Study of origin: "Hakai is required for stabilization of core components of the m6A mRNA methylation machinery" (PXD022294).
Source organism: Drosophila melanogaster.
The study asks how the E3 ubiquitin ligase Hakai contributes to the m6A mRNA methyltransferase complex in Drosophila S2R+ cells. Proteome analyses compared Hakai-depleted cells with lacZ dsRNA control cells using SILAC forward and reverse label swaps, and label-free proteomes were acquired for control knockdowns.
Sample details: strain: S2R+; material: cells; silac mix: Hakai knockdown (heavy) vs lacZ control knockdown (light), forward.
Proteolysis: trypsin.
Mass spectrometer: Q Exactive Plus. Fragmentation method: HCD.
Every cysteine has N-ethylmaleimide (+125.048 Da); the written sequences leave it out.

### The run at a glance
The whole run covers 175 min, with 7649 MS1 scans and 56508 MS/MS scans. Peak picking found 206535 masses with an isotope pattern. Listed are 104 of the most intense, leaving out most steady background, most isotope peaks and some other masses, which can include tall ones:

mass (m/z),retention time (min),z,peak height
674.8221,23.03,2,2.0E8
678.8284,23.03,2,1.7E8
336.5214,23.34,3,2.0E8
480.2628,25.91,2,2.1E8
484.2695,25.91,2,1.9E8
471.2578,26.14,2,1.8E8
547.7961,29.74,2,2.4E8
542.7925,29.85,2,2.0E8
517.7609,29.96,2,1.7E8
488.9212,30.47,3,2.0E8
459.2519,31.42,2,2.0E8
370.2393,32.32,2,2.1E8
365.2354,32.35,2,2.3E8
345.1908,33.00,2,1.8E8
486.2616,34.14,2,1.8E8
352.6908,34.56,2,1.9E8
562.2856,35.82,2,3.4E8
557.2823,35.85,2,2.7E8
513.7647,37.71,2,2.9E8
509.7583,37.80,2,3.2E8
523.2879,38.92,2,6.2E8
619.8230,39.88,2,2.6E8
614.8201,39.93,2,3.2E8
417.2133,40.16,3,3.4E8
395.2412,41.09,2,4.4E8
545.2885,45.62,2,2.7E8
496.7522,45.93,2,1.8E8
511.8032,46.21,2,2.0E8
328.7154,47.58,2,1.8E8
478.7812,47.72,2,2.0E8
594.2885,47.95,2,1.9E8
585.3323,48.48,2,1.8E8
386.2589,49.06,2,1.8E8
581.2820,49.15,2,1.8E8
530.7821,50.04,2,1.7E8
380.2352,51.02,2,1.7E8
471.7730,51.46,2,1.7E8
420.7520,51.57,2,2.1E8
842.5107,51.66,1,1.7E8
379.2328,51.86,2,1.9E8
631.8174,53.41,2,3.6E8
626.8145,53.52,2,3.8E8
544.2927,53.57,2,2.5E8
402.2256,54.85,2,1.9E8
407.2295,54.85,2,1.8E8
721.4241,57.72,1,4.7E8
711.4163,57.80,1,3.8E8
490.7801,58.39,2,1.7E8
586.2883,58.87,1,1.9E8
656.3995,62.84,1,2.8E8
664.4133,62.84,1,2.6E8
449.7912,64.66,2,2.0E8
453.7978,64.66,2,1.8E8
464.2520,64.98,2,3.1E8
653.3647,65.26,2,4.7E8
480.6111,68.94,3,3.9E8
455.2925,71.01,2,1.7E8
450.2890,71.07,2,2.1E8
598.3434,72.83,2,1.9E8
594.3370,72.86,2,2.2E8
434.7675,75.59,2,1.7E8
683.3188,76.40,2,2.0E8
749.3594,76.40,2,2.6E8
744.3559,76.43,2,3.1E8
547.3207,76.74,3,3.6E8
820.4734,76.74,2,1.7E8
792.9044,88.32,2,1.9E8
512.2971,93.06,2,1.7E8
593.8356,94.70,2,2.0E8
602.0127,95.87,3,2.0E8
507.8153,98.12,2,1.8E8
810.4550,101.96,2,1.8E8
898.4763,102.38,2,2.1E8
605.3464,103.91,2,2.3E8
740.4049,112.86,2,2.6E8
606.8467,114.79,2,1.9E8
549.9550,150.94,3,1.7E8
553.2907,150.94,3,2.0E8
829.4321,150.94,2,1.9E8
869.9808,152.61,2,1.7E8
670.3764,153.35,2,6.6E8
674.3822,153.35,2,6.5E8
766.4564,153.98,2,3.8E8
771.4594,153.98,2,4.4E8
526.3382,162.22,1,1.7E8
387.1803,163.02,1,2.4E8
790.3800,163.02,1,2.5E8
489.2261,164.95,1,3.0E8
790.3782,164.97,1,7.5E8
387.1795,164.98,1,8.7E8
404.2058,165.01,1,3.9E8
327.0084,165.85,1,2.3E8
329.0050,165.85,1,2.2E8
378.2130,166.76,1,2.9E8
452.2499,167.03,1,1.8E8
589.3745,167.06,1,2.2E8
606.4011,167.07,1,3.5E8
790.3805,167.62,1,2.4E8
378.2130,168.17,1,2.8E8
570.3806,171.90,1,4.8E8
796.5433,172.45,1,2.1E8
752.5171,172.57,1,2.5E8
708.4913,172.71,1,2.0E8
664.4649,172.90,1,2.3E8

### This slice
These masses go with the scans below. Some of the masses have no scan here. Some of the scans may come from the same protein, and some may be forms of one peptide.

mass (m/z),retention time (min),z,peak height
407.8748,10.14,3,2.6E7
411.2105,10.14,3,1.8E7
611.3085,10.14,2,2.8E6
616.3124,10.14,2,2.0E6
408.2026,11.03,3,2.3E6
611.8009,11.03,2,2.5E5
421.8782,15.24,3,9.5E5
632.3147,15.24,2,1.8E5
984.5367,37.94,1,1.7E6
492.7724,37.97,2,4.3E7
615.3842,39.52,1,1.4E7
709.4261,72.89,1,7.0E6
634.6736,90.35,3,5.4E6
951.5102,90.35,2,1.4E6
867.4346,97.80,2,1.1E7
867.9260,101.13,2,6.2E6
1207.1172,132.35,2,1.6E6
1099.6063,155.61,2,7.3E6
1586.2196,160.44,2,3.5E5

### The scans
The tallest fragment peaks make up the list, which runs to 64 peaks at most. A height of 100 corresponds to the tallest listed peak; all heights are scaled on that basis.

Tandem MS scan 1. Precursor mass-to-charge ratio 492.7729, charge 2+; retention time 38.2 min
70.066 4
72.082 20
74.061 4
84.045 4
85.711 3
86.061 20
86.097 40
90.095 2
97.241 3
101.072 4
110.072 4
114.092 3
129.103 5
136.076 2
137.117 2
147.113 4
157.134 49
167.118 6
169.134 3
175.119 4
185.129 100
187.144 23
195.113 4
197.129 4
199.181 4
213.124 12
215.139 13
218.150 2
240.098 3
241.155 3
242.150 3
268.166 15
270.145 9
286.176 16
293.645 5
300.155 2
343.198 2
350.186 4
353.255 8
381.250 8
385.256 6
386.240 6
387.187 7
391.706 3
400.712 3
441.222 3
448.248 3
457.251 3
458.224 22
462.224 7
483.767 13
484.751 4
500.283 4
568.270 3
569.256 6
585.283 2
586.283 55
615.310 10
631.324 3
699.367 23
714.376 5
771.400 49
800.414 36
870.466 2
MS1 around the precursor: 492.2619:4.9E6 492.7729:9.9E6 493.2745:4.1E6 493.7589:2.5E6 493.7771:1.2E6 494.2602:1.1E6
Proposed peptides:
1. ALTIQASDR(+10.01), 99%
Source protein: Very long-chain specific acyl-CoA dehydrogenase, mitochondrial (CG7461-RB, C9QPI7)
Annotation: {"300.155": "y2", "387.187": "y3", "458.224": "y4", "586.283": "y5", "293.645": "y5 2+", "699.367": "y6", "350.186": "y6 2+", "400.712": "y7 2+", "457.251": "y8 2+", "185.129": "b2", "286.176": "b3", "800.414": "b8", "568.270": "y5-H2O", "569.256": "y5-NH3", "391.706": "y7-H2O 2+", "448.248": "y8-H2O 2+", "167.118": "b2-H2O", "268.166": "b3-H2O", "381.250": "b4-H2O", "157.134": "a2", "483.767": "prec-H2O 2+", "187.144": "LT-CO internal", "197.129": "LT-H2O internal", "215.139": "LT internal", "242.150": "IQ internal", "343.198": "TIQ internal", "74.061": "immonium T", "84.045": "immonium Q-NH3", "86.097": "immonium L/I", "101.072": "immonium Q"}

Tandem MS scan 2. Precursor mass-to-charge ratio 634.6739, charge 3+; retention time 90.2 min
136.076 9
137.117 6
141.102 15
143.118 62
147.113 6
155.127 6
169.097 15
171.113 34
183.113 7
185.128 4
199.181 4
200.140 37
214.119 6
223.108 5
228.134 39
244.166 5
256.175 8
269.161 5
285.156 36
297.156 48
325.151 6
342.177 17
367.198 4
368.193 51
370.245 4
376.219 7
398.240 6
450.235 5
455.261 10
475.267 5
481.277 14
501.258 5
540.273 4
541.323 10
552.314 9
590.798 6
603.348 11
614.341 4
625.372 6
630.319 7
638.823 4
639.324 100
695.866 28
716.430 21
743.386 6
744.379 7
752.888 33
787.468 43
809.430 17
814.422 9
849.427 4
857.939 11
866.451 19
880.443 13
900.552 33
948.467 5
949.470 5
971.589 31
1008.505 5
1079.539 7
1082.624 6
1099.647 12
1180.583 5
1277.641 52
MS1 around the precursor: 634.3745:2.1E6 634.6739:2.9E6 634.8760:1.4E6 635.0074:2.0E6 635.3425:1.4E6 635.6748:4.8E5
Proposed peptides:
1. AVNLNLPTAQHELNMTK(+8.01), 99%
Source protein: Very long-chain specific acyl-CoA dehydrogenase, mitochondrial (CG7461-RB, C9QPI7)
Annotation: {"155.127": "y1", "256.175": "y2", "501.258": "y4", "614.341": "y5", "743.386": "y6", "880.443": "y7", "1008.505": "y8", "1079.539": "y9", "540.273": "y9 2+", "1180.583": "y10", "590.798": "y10 2+", "1277.641": "y11", "639.324": "y11 2+", "695.866": "y12 2+", "752.888": "y13 2+", "809.430": "y14 2+", "866.451": "y15 2+", "171.113": "b2", "285.156": "b3", "398.240": "b4", "625.372": "b6", "137.117": "y1-H2O", "630.319": "y11-H2O 2+", "744.379": "y13-NH3 2+", "857.939": "y15-NH3 2+", "143.118": "a2", "370.245": "a4", "200.140": "NL-CO internal", "214.119": "VN internal", "228.134": "NL internal", "342.177": "NLN internal", "455.261": "NLNL internal"}

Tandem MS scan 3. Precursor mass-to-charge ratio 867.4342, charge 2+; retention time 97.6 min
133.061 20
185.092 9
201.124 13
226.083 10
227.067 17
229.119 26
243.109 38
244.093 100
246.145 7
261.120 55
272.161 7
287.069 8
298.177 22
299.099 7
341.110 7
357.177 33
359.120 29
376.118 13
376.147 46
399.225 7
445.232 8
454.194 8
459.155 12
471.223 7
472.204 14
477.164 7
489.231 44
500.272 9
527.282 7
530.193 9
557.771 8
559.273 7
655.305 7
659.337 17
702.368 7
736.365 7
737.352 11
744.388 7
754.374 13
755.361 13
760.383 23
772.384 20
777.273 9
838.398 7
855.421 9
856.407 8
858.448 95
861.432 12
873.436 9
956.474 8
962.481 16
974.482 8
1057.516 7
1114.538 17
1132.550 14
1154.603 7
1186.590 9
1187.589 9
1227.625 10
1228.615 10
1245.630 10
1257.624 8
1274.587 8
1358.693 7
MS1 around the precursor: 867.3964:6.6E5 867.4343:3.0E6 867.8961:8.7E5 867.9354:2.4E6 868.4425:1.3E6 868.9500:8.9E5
Proposed peptides:
1. TTLENGGVTTTGILDQN, 99%
Source protein: Very long-chain specific acyl-CoA dehydrogenase, mitochondrial (CG7461-RB, C9QPI7)
Annotation: {"133.061": "y1", "261.120": "y2", "376.147": "y3", "489.231": "y4", "659.337": "y6", "760.383": "y7", "861.432": "y8", "962.481": "y9", "445.232": "b4", "559.273": "b5", "772.384": "b8", "873.436": "b9", "974.482": "b10", "1132.550": "b12", "1245.630": "b13", "243.109": "y2-H2O", "244.093": "y2-NH3", "359.120": "y3-NH3", "471.223": "y4-H2O", "472.204": "y4-NH3", "185.092": "b2-H2O", "298.177": "b3-H2O", "655.305": "b7-H2O", "754.374": "b8-H2O", "755.361": "b8-NH3", "855.421": "b9-H2O", "856.407": "b9-NH3", "956.474": "b10-H2O", "1057.516": "b11-H2O", "1114.538": "b12-H2O", "1227.625": "b13-H2O", "1228.615": "b13-NH3", "744.388": "a8", "201.124": "VT internal", "229.119": "LD internal", "272.161": "TGI internal", "357.177": "LEN internal", "399.225": "GILD internal"}

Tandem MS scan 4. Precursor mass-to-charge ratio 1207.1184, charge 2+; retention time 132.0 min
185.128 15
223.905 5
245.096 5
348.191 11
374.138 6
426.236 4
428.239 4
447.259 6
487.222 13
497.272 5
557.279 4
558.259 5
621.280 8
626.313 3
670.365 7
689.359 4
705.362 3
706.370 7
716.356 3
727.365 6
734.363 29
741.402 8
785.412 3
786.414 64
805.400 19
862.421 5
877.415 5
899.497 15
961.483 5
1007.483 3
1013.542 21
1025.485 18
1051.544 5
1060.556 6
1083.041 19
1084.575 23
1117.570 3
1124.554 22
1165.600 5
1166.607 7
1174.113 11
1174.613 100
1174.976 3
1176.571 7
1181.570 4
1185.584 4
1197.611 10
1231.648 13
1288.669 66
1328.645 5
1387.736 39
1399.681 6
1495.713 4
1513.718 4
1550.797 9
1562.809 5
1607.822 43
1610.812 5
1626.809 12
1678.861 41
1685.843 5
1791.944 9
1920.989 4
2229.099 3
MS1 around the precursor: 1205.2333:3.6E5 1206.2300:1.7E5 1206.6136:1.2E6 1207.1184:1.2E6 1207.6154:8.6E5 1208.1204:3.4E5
Proposed peptides: no peptide assigned

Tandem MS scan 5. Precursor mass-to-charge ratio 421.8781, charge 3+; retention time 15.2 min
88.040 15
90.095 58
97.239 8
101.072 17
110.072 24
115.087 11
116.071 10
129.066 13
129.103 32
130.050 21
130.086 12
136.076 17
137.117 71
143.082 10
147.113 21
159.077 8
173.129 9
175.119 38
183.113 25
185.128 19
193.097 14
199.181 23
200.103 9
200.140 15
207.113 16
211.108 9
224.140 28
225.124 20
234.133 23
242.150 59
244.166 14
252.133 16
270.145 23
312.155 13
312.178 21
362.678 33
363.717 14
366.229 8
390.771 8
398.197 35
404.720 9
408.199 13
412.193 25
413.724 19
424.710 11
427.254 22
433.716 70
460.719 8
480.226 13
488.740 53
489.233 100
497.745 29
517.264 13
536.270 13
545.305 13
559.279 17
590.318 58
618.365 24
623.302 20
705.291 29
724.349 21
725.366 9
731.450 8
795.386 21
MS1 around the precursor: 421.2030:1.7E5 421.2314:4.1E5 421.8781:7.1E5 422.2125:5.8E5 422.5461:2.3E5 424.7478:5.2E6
Proposed peptides:
1. (+42.01)-NLQAATSSHHR, 85%
2. other, 15%
Source protein: Very long-chain specific acyl-CoA dehydrogenase, mitochondrial (CG7461-RB, C9QPI7)
Annotation: {"175.119": "y1", "312.178": "y2", "225.124": "y3 2+", "536.270": "y4", "623.302": "y5", "312.155": "y5 2+", "724.349": "y6", "362.678": "y6 2+", "795.386": "y7", "433.716": "y8 2+", "497.745": "y9 2+", "270.145": "b2", "424.710": "y8-H2O 2+", "488.740": "y9-H2O 2+", "489.233": "y9-NH3 2+", "252.133": "b2-H2O", "129.066": "a1", "242.150": "a2", "115.087": "AA-CO internal", "143.082": "AA internal", "200.103": "QA internal", "101.072": "immonium Q", "110.072": "immonium H"}

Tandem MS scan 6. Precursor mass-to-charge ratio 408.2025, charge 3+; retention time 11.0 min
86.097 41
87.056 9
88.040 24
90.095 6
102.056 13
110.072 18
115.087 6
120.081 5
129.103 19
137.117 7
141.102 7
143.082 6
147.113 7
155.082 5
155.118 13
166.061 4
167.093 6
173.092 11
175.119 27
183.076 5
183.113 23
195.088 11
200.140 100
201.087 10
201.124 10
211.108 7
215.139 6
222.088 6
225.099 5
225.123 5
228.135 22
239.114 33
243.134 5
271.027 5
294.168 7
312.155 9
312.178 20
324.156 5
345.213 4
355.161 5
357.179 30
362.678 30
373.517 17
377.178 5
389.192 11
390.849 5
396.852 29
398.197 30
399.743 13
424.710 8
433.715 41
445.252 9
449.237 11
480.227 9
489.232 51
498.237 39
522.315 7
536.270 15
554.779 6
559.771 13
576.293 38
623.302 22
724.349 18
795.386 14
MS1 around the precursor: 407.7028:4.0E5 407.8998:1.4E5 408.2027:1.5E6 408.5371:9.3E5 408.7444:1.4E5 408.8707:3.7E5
Compared with scan 5, this peptide measures about 41.03 Da lighter. Recurring here: scan 5's y3 2+, y4, y5, y5 2+, y6, y6 2+, y7 and y8 2+.
Proposed peptides:
1. NLQ(+0.98)AATSSHHR, 99%
Source protein: Very long-chain specific acyl-CoA dehydrogenase, mitochondrial (CG7461-RB, C9QPI7)
Annotation: {"175.119": "y1", "312.178": "y2", "449.237": "y3", "225.123": "y3 2+", "536.270": "y4", "623.302": "y5", "312.155": "y5 2+", "724.349": "y6", "362.678": "y6 2+", "795.386": "y7", "398.197": "y7 2+", "433.715": "y8 2+", "498.237": "y9 2+", "554.779": "y10 2+", "228.135": "b2", "357.179": "b3", "294.168": "y2-H2O", "389.192": "y7-H2O 2+", "424.710": "y8-H2O 2+", "489.232": "y9-H2O 2+", "211.108": "b2-NH3", "87.056": "a1", "200.140": "a2", "115.087": "AA-CO internal", "143.082": "AA internal", "155.082": "AT-H2O internal", "173.092": "AT internal", "201.087": "Q(+0.98)A internal", "215.139": "LQ(+0.98)-CO internal", "225.099": "SH internal", "243.134": "LQ(+0.98) internal", "86.097": "immonium L/I", "110.072": "immonium H"}

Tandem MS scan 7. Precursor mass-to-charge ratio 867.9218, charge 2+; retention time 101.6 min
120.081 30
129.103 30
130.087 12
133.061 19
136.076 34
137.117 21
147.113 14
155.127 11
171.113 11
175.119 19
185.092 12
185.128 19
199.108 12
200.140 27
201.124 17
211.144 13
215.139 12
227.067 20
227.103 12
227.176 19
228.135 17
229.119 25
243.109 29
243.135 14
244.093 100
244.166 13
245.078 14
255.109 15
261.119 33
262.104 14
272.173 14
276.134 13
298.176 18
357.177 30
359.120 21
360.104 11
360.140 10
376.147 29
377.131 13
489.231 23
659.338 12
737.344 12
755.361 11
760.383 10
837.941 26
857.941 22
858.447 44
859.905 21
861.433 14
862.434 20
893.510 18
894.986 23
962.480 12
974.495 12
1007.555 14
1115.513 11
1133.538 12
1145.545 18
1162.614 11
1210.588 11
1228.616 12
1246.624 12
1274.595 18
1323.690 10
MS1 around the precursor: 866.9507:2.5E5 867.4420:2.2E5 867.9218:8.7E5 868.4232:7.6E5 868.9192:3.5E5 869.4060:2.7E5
Against scan 3, the neutral mass is about 0.98 Da heavier. Shared peaks include scan 3's y1, y2, y3, y4, y6, y7, y8 and y9. Moved by the same mass: scan 3's b12 to 1133.538, b13 to 1246.624.
Proposed peptides:
1. TTLEN(+0.98)GGVTTTGILDQN, 90%
Source protein: Very long-chain specific acyl-CoA dehydrogenase, mitochondrial (CG7461-RB, C9QPI7)
Annotation: {"133.061": "y1", "261.119": "y2", "376.147": "y3", "489.231": "y4", "659.338": "y6", "760.383": "y7", "861.433": "y8", "962.480": "y9", "1133.538": "b12", "1246.624": "b13", "243.109": "y2-H2O", "244.093": "y2-NH3", "359.120": "y3-NH3", "185.092": "b2-H2O", "298.176": "b3-H2O", "755.361": "b8-H2O", "1228.616": "b13-H2O", "357.177": "LDQ internal"}

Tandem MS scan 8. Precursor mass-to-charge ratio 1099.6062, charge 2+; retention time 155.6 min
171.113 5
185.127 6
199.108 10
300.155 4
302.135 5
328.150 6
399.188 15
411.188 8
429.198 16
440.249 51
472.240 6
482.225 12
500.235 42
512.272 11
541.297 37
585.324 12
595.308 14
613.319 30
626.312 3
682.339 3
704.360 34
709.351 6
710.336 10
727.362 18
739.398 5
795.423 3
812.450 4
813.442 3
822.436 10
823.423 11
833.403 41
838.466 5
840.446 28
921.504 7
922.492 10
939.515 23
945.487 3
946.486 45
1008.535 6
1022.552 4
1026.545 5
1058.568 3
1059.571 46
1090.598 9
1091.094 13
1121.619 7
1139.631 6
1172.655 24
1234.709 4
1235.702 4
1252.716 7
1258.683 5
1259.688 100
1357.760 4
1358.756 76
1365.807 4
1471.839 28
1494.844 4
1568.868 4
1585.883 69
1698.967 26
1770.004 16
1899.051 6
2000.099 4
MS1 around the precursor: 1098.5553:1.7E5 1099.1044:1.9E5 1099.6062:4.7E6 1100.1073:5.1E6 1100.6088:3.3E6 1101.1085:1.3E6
Proposed peptides: not identified

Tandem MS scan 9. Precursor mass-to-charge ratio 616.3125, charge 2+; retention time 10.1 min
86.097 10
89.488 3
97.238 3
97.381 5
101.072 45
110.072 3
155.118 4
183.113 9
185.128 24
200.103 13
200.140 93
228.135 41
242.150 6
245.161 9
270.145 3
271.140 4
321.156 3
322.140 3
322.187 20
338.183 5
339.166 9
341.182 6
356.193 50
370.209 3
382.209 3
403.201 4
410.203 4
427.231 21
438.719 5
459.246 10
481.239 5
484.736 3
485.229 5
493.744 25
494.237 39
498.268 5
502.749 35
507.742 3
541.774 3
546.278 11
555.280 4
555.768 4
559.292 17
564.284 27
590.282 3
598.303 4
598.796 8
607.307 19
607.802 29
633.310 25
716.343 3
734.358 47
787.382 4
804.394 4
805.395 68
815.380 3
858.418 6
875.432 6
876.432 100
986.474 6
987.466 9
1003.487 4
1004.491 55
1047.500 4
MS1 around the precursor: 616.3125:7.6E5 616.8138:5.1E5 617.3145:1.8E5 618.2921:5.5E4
Relative to scan 6, this peptide measures about 9.02 Da heavier. Recurring here: scan 6's b2. Shifted by that mass, divided by the ion's charge: scan 6's y9 2+ to 502.749, y10 2+ to 559.292.
Proposed peptides:
1. NLQAATSSHHR(+10.01), 99%
Source protein: Very long-chain specific acyl-CoA dehydrogenase, mitochondrial (CG7461-RB, C9QPI7)
Annotation: {"185.128": "y1", "322.187": "y2", "459.246": "y3", "546.278": "y4", "633.310": "y5", "734.358": "y6", "805.395": "y7", "403.201": "y7 2+", "876.432": "y8", "438.719": "y8 2+", "1004.491": "y9", "502.749": "y9 2+", "559.292": "y10 2+", "228.135": "b2", "356.193": "b3", "427.231": "b4", "498.268": "b5", "1047.500": "b10", "716.343": "y6-H2O", "787.382": "y7-H2O", "858.418": "y8-H2O", "986.474": "y9-H2O", "987.466": "y9-NH3", "493.744": "y9-H2O 2+", "494.237": "y9-NH3 2+", "338.183": "b3-H2O", "339.166": "b3-NH3", "410.203": "b4-NH3", "481.239": "b5-NH3", "200.140": "a2", "607.307": "prec-H2O 2+", "607.802": "prec-NH3 2+", "200.103": "QA internal", "242.150": "LQ internal", "271.140": "QAA internal", "86.097": "immonium L/I", "101.072": "immonium Q", "110.072": "immonium H"}

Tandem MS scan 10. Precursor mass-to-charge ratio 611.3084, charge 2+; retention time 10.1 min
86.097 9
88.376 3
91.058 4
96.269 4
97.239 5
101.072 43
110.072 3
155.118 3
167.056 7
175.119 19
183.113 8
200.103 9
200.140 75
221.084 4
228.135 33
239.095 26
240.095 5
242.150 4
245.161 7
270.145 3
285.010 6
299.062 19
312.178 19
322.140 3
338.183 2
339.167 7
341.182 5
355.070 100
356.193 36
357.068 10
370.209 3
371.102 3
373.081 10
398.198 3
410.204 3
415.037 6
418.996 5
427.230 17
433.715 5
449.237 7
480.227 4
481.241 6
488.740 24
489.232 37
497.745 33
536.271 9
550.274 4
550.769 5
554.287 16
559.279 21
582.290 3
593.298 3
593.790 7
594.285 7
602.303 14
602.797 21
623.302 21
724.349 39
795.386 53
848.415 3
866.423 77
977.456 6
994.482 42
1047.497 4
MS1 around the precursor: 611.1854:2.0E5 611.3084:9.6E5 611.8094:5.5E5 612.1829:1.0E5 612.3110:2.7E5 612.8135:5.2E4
Relative to scan 6, this peptide measures about 0.98 Da lighter. Shared peaks include scan 6's y2, y3, y4, y5, y6, y7, y7 2+ and y8 2+. Moved by the same mass, divided by the ion's charge: that scan's b3 to 356.193, y9 2+ to 497.745, y10 2+ to 554.287.
Proposed peptides:
1. NLQAATSSHHR, 99%
Source protein: Very long-chain specific acyl-CoA dehydrogenase, mitochondrial (CG7461-RB, C9QPI7)
Annotation: {"175.119": "y1", "312.178": "y2", "449.237": "y3", "536.271": "y4", "623.302": "y5", "724.349": "y6", "795.386": "y7", "398.198": "y7 2+", "866.423": "y8", "433.715": "y8 2+", "994.482": "y9", "497.745": "y9 2+", "554.287": "y10 2+", "228.135": "b2", "356.193": "b3", "427.230": "b4", "1047.497": "b10", "848.415": "y8-H2O", "977.456": "y9-NH3", "488.740": "y9-H2O 2+", "489.232": "y9-NH3 2+", "338.183": "b3-H2O", "339.167": "b3-NH3", "410.204": "b4-NH3", "481.241": "b5-NH3", "582.290": "b6-NH3", "200.140": "a2", "602.303": "prec-H2O 2+", "602.797": "prec-NH3 2+", "200.103": "QA internal", "242.150": "LQ internal", "86.097": "immonium L/I", "101.072": "immonium Q", "110.072": "immonium H"}

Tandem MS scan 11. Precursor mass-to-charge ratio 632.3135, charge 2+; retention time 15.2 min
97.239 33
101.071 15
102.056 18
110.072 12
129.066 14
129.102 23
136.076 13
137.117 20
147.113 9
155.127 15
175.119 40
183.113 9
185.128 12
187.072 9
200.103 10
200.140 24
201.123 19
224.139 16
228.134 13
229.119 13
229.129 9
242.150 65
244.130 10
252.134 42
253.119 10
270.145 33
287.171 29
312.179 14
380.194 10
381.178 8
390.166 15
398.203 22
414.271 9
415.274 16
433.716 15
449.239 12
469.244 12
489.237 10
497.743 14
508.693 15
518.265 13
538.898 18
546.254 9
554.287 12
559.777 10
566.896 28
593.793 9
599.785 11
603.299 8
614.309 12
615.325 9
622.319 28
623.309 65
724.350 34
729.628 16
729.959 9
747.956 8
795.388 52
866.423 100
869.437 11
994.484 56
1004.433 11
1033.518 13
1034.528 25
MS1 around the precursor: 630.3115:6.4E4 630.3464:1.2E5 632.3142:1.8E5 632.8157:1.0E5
Same neutral mass as scan 5, at another charge and at about the same time. Recurring here: scan 5's b2, y1, y2, y5, y6, y7, y8 2+ and y9 2+.
Proposed peptides:
1. (+42.01)-NLQAATSSHHR, 75%
2. other, 25%
Source protein: Very long-chain specific acyl-CoA dehydrogenase, mitochondrial (CG7461-RB, C9QPI7), if the peptide is right
Annotation: {"175.119": "y1", "312.179": "y2", "449.239": "y3", "623.309": "y5", "724.350": "y6", "795.388": "y7", "866.423": "y8", "433.716": "y8 2+", "994.484": "y9", "497.743": "y9 2+", "554.287": "y10 2+", "270.145": "b2", "398.203": "b3", "469.244": "b4", "518.265": "y4-H2O", "489.237": "y9-NH3 2+", "252.134": "b2-H2O", "253.119": "b2-NH3", "380.194": "b3-H2O", "381.178": "b3-NH3", "129.066": "a1", "242.150": "a2", "200.103": "QA internal", "244.130": "AAT internal", "101.071": "immonium Q", "110.072": "immonium H"}

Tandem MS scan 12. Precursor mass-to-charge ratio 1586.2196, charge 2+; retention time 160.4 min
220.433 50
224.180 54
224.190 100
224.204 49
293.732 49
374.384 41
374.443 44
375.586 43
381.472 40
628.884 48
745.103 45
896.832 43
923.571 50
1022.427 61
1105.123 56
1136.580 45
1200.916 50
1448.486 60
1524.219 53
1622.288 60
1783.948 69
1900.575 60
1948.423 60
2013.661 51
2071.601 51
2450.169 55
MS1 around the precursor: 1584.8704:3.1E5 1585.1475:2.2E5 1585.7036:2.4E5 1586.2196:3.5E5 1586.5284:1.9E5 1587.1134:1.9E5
Proposed peptides: not identified

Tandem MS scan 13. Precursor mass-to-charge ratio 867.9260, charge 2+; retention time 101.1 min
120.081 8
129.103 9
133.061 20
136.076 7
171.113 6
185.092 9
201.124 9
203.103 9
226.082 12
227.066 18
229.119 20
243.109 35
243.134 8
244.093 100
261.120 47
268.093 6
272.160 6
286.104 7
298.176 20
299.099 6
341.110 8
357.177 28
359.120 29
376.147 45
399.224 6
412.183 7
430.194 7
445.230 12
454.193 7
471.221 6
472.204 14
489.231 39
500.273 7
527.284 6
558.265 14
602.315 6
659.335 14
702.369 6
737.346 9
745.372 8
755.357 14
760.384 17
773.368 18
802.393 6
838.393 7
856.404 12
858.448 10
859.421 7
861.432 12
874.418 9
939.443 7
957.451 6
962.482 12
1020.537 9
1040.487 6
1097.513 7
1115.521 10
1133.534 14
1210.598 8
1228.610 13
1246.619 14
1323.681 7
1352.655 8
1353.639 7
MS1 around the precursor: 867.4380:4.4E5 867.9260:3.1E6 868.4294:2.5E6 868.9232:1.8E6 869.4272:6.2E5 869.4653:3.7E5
Same precursor as scan 7. Recurring here: that scan's y1, y2, y3, y4, y6, y7, y8 and y9.
Proposed peptides:
1. TTLEN(+0.98)GGVTTTGILDQN, 95%
Source protein: Very long-chain specific acyl-CoA dehydrogenase, mitochondrial (CG7461-RB, C9QPI7)
Annotation: {"133.061": "y1", "261.120": "y2", "376.147": "y3", "489.231": "y4", "602.315": "y5", "659.335": "y6", "760.384": "y7", "861.432": "y8", "962.482": "y9", "203.103": "b2", "445.230": "b4", "773.368": "b8", "874.418": "b9", "1133.534": "b12", "1246.619": "b13", "243.109": "y2-H2O", "244.093": "y2-NH3", "359.120": "y3-NH3", "471.221": "y4-H2O", "472.204": "y4-NH3", "185.092": "b2-H2O", "298.176": "b3-H2O", "755.357": "b8-H2O", "856.404": "b9-H2O", "957.451": "b10-H2O", "1115.521": "b12-H2O", "1228.610": "b13-H2O", "745.372": "a8", "171.113": "GI internal", "201.124": "VT internal", "229.119": "LD internal", "243.134": "LE internal", "272.160": "TGI internal", "357.177": "LDQ internal", "399.224": "GILD internal"}

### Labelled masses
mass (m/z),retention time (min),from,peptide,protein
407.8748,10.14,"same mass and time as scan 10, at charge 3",NLQAATSSHHR,"Very long-chain specific acyl-CoA dehydrogenase, mitochondrial (C9QPI7)"
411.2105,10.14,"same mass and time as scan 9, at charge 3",NLQAATSSHHR(+10.01),"Very long-chain specific acyl-CoA dehydrogenase, mitochondrial (C9QPI7)"
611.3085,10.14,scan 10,NLQAATSSHHR,"Very long-chain specific acyl-CoA dehydrogenase, mitochondrial (C9QPI7)"
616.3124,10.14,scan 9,NLQAATSSHHR(+10.01),"Very long-chain specific acyl-CoA dehydrogenase, mitochondrial (C9QPI7)"
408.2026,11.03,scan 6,NLQ(+0.98)AATSSHHR,"Very long-chain specific acyl-CoA dehydrogenase, mitochondrial (C9QPI7)"
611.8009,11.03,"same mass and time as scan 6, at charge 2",NLQ(+0.98)AATSSHHR,"Very long-chain specific acyl-CoA dehydrogenase, mitochondrial (C9QPI7)"
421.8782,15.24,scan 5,(+42.01)-NLQAATSSHHR,"Very long-chain specific acyl-CoA dehydrogenase, mitochondrial (C9QPI7)"
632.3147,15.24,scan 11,(+42.01)-NLQAATSSHHR (uncertain),"Very long-chain specific acyl-CoA dehydrogenase, mitochondrial (C9QPI7), if the peptide is right"
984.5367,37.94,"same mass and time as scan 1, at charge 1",ALTIQASDR(+10.01),"Very long-chain specific acyl-CoA dehydrogenase, mitochondrial (C9QPI7)"
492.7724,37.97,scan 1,ALTIQASDR(+10.01),"Very long-chain specific acyl-CoA dehydrogenase, mitochondrial (C9QPI7)"
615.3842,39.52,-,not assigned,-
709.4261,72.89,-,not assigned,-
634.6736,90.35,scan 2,AVNLNLPTAQHELNMTK(+8.01),"Very long-chain specific acyl-CoA dehydrogenase, mitochondrial (C9QPI7)"
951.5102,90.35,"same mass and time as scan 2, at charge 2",AVNLNLPTAQHELNMTK(+8.01),"Very long-chain specific acyl-CoA dehydrogenase, mitochondrial (C9QPI7)"
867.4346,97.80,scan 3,TTLENGGVTTTGILDQN,"Very long-chain specific acyl-CoA dehydrogenase, mitochondrial (C9QPI7)"
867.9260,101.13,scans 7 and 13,TTLEN(+0.98)GGVTTTGILDQN,"Very long-chain specific acyl-CoA dehydrogenase, mitochondrial (C9QPI7)"
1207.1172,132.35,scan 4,not assigned,-
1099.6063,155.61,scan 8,not assigned,-
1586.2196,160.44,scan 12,not assigned,-

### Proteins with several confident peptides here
- Scans 1, 2, 3, 5, 6, 7, 9, 10 and 13: 4 peptides of Very long-chain specific acyl-CoA dehydrogenase, mitochondrial (CG7461-RB, C9QPI7). These scans cover residues 577-602, 606-616 and 628-644 of its 644 residues. Scan 11 may belong here too.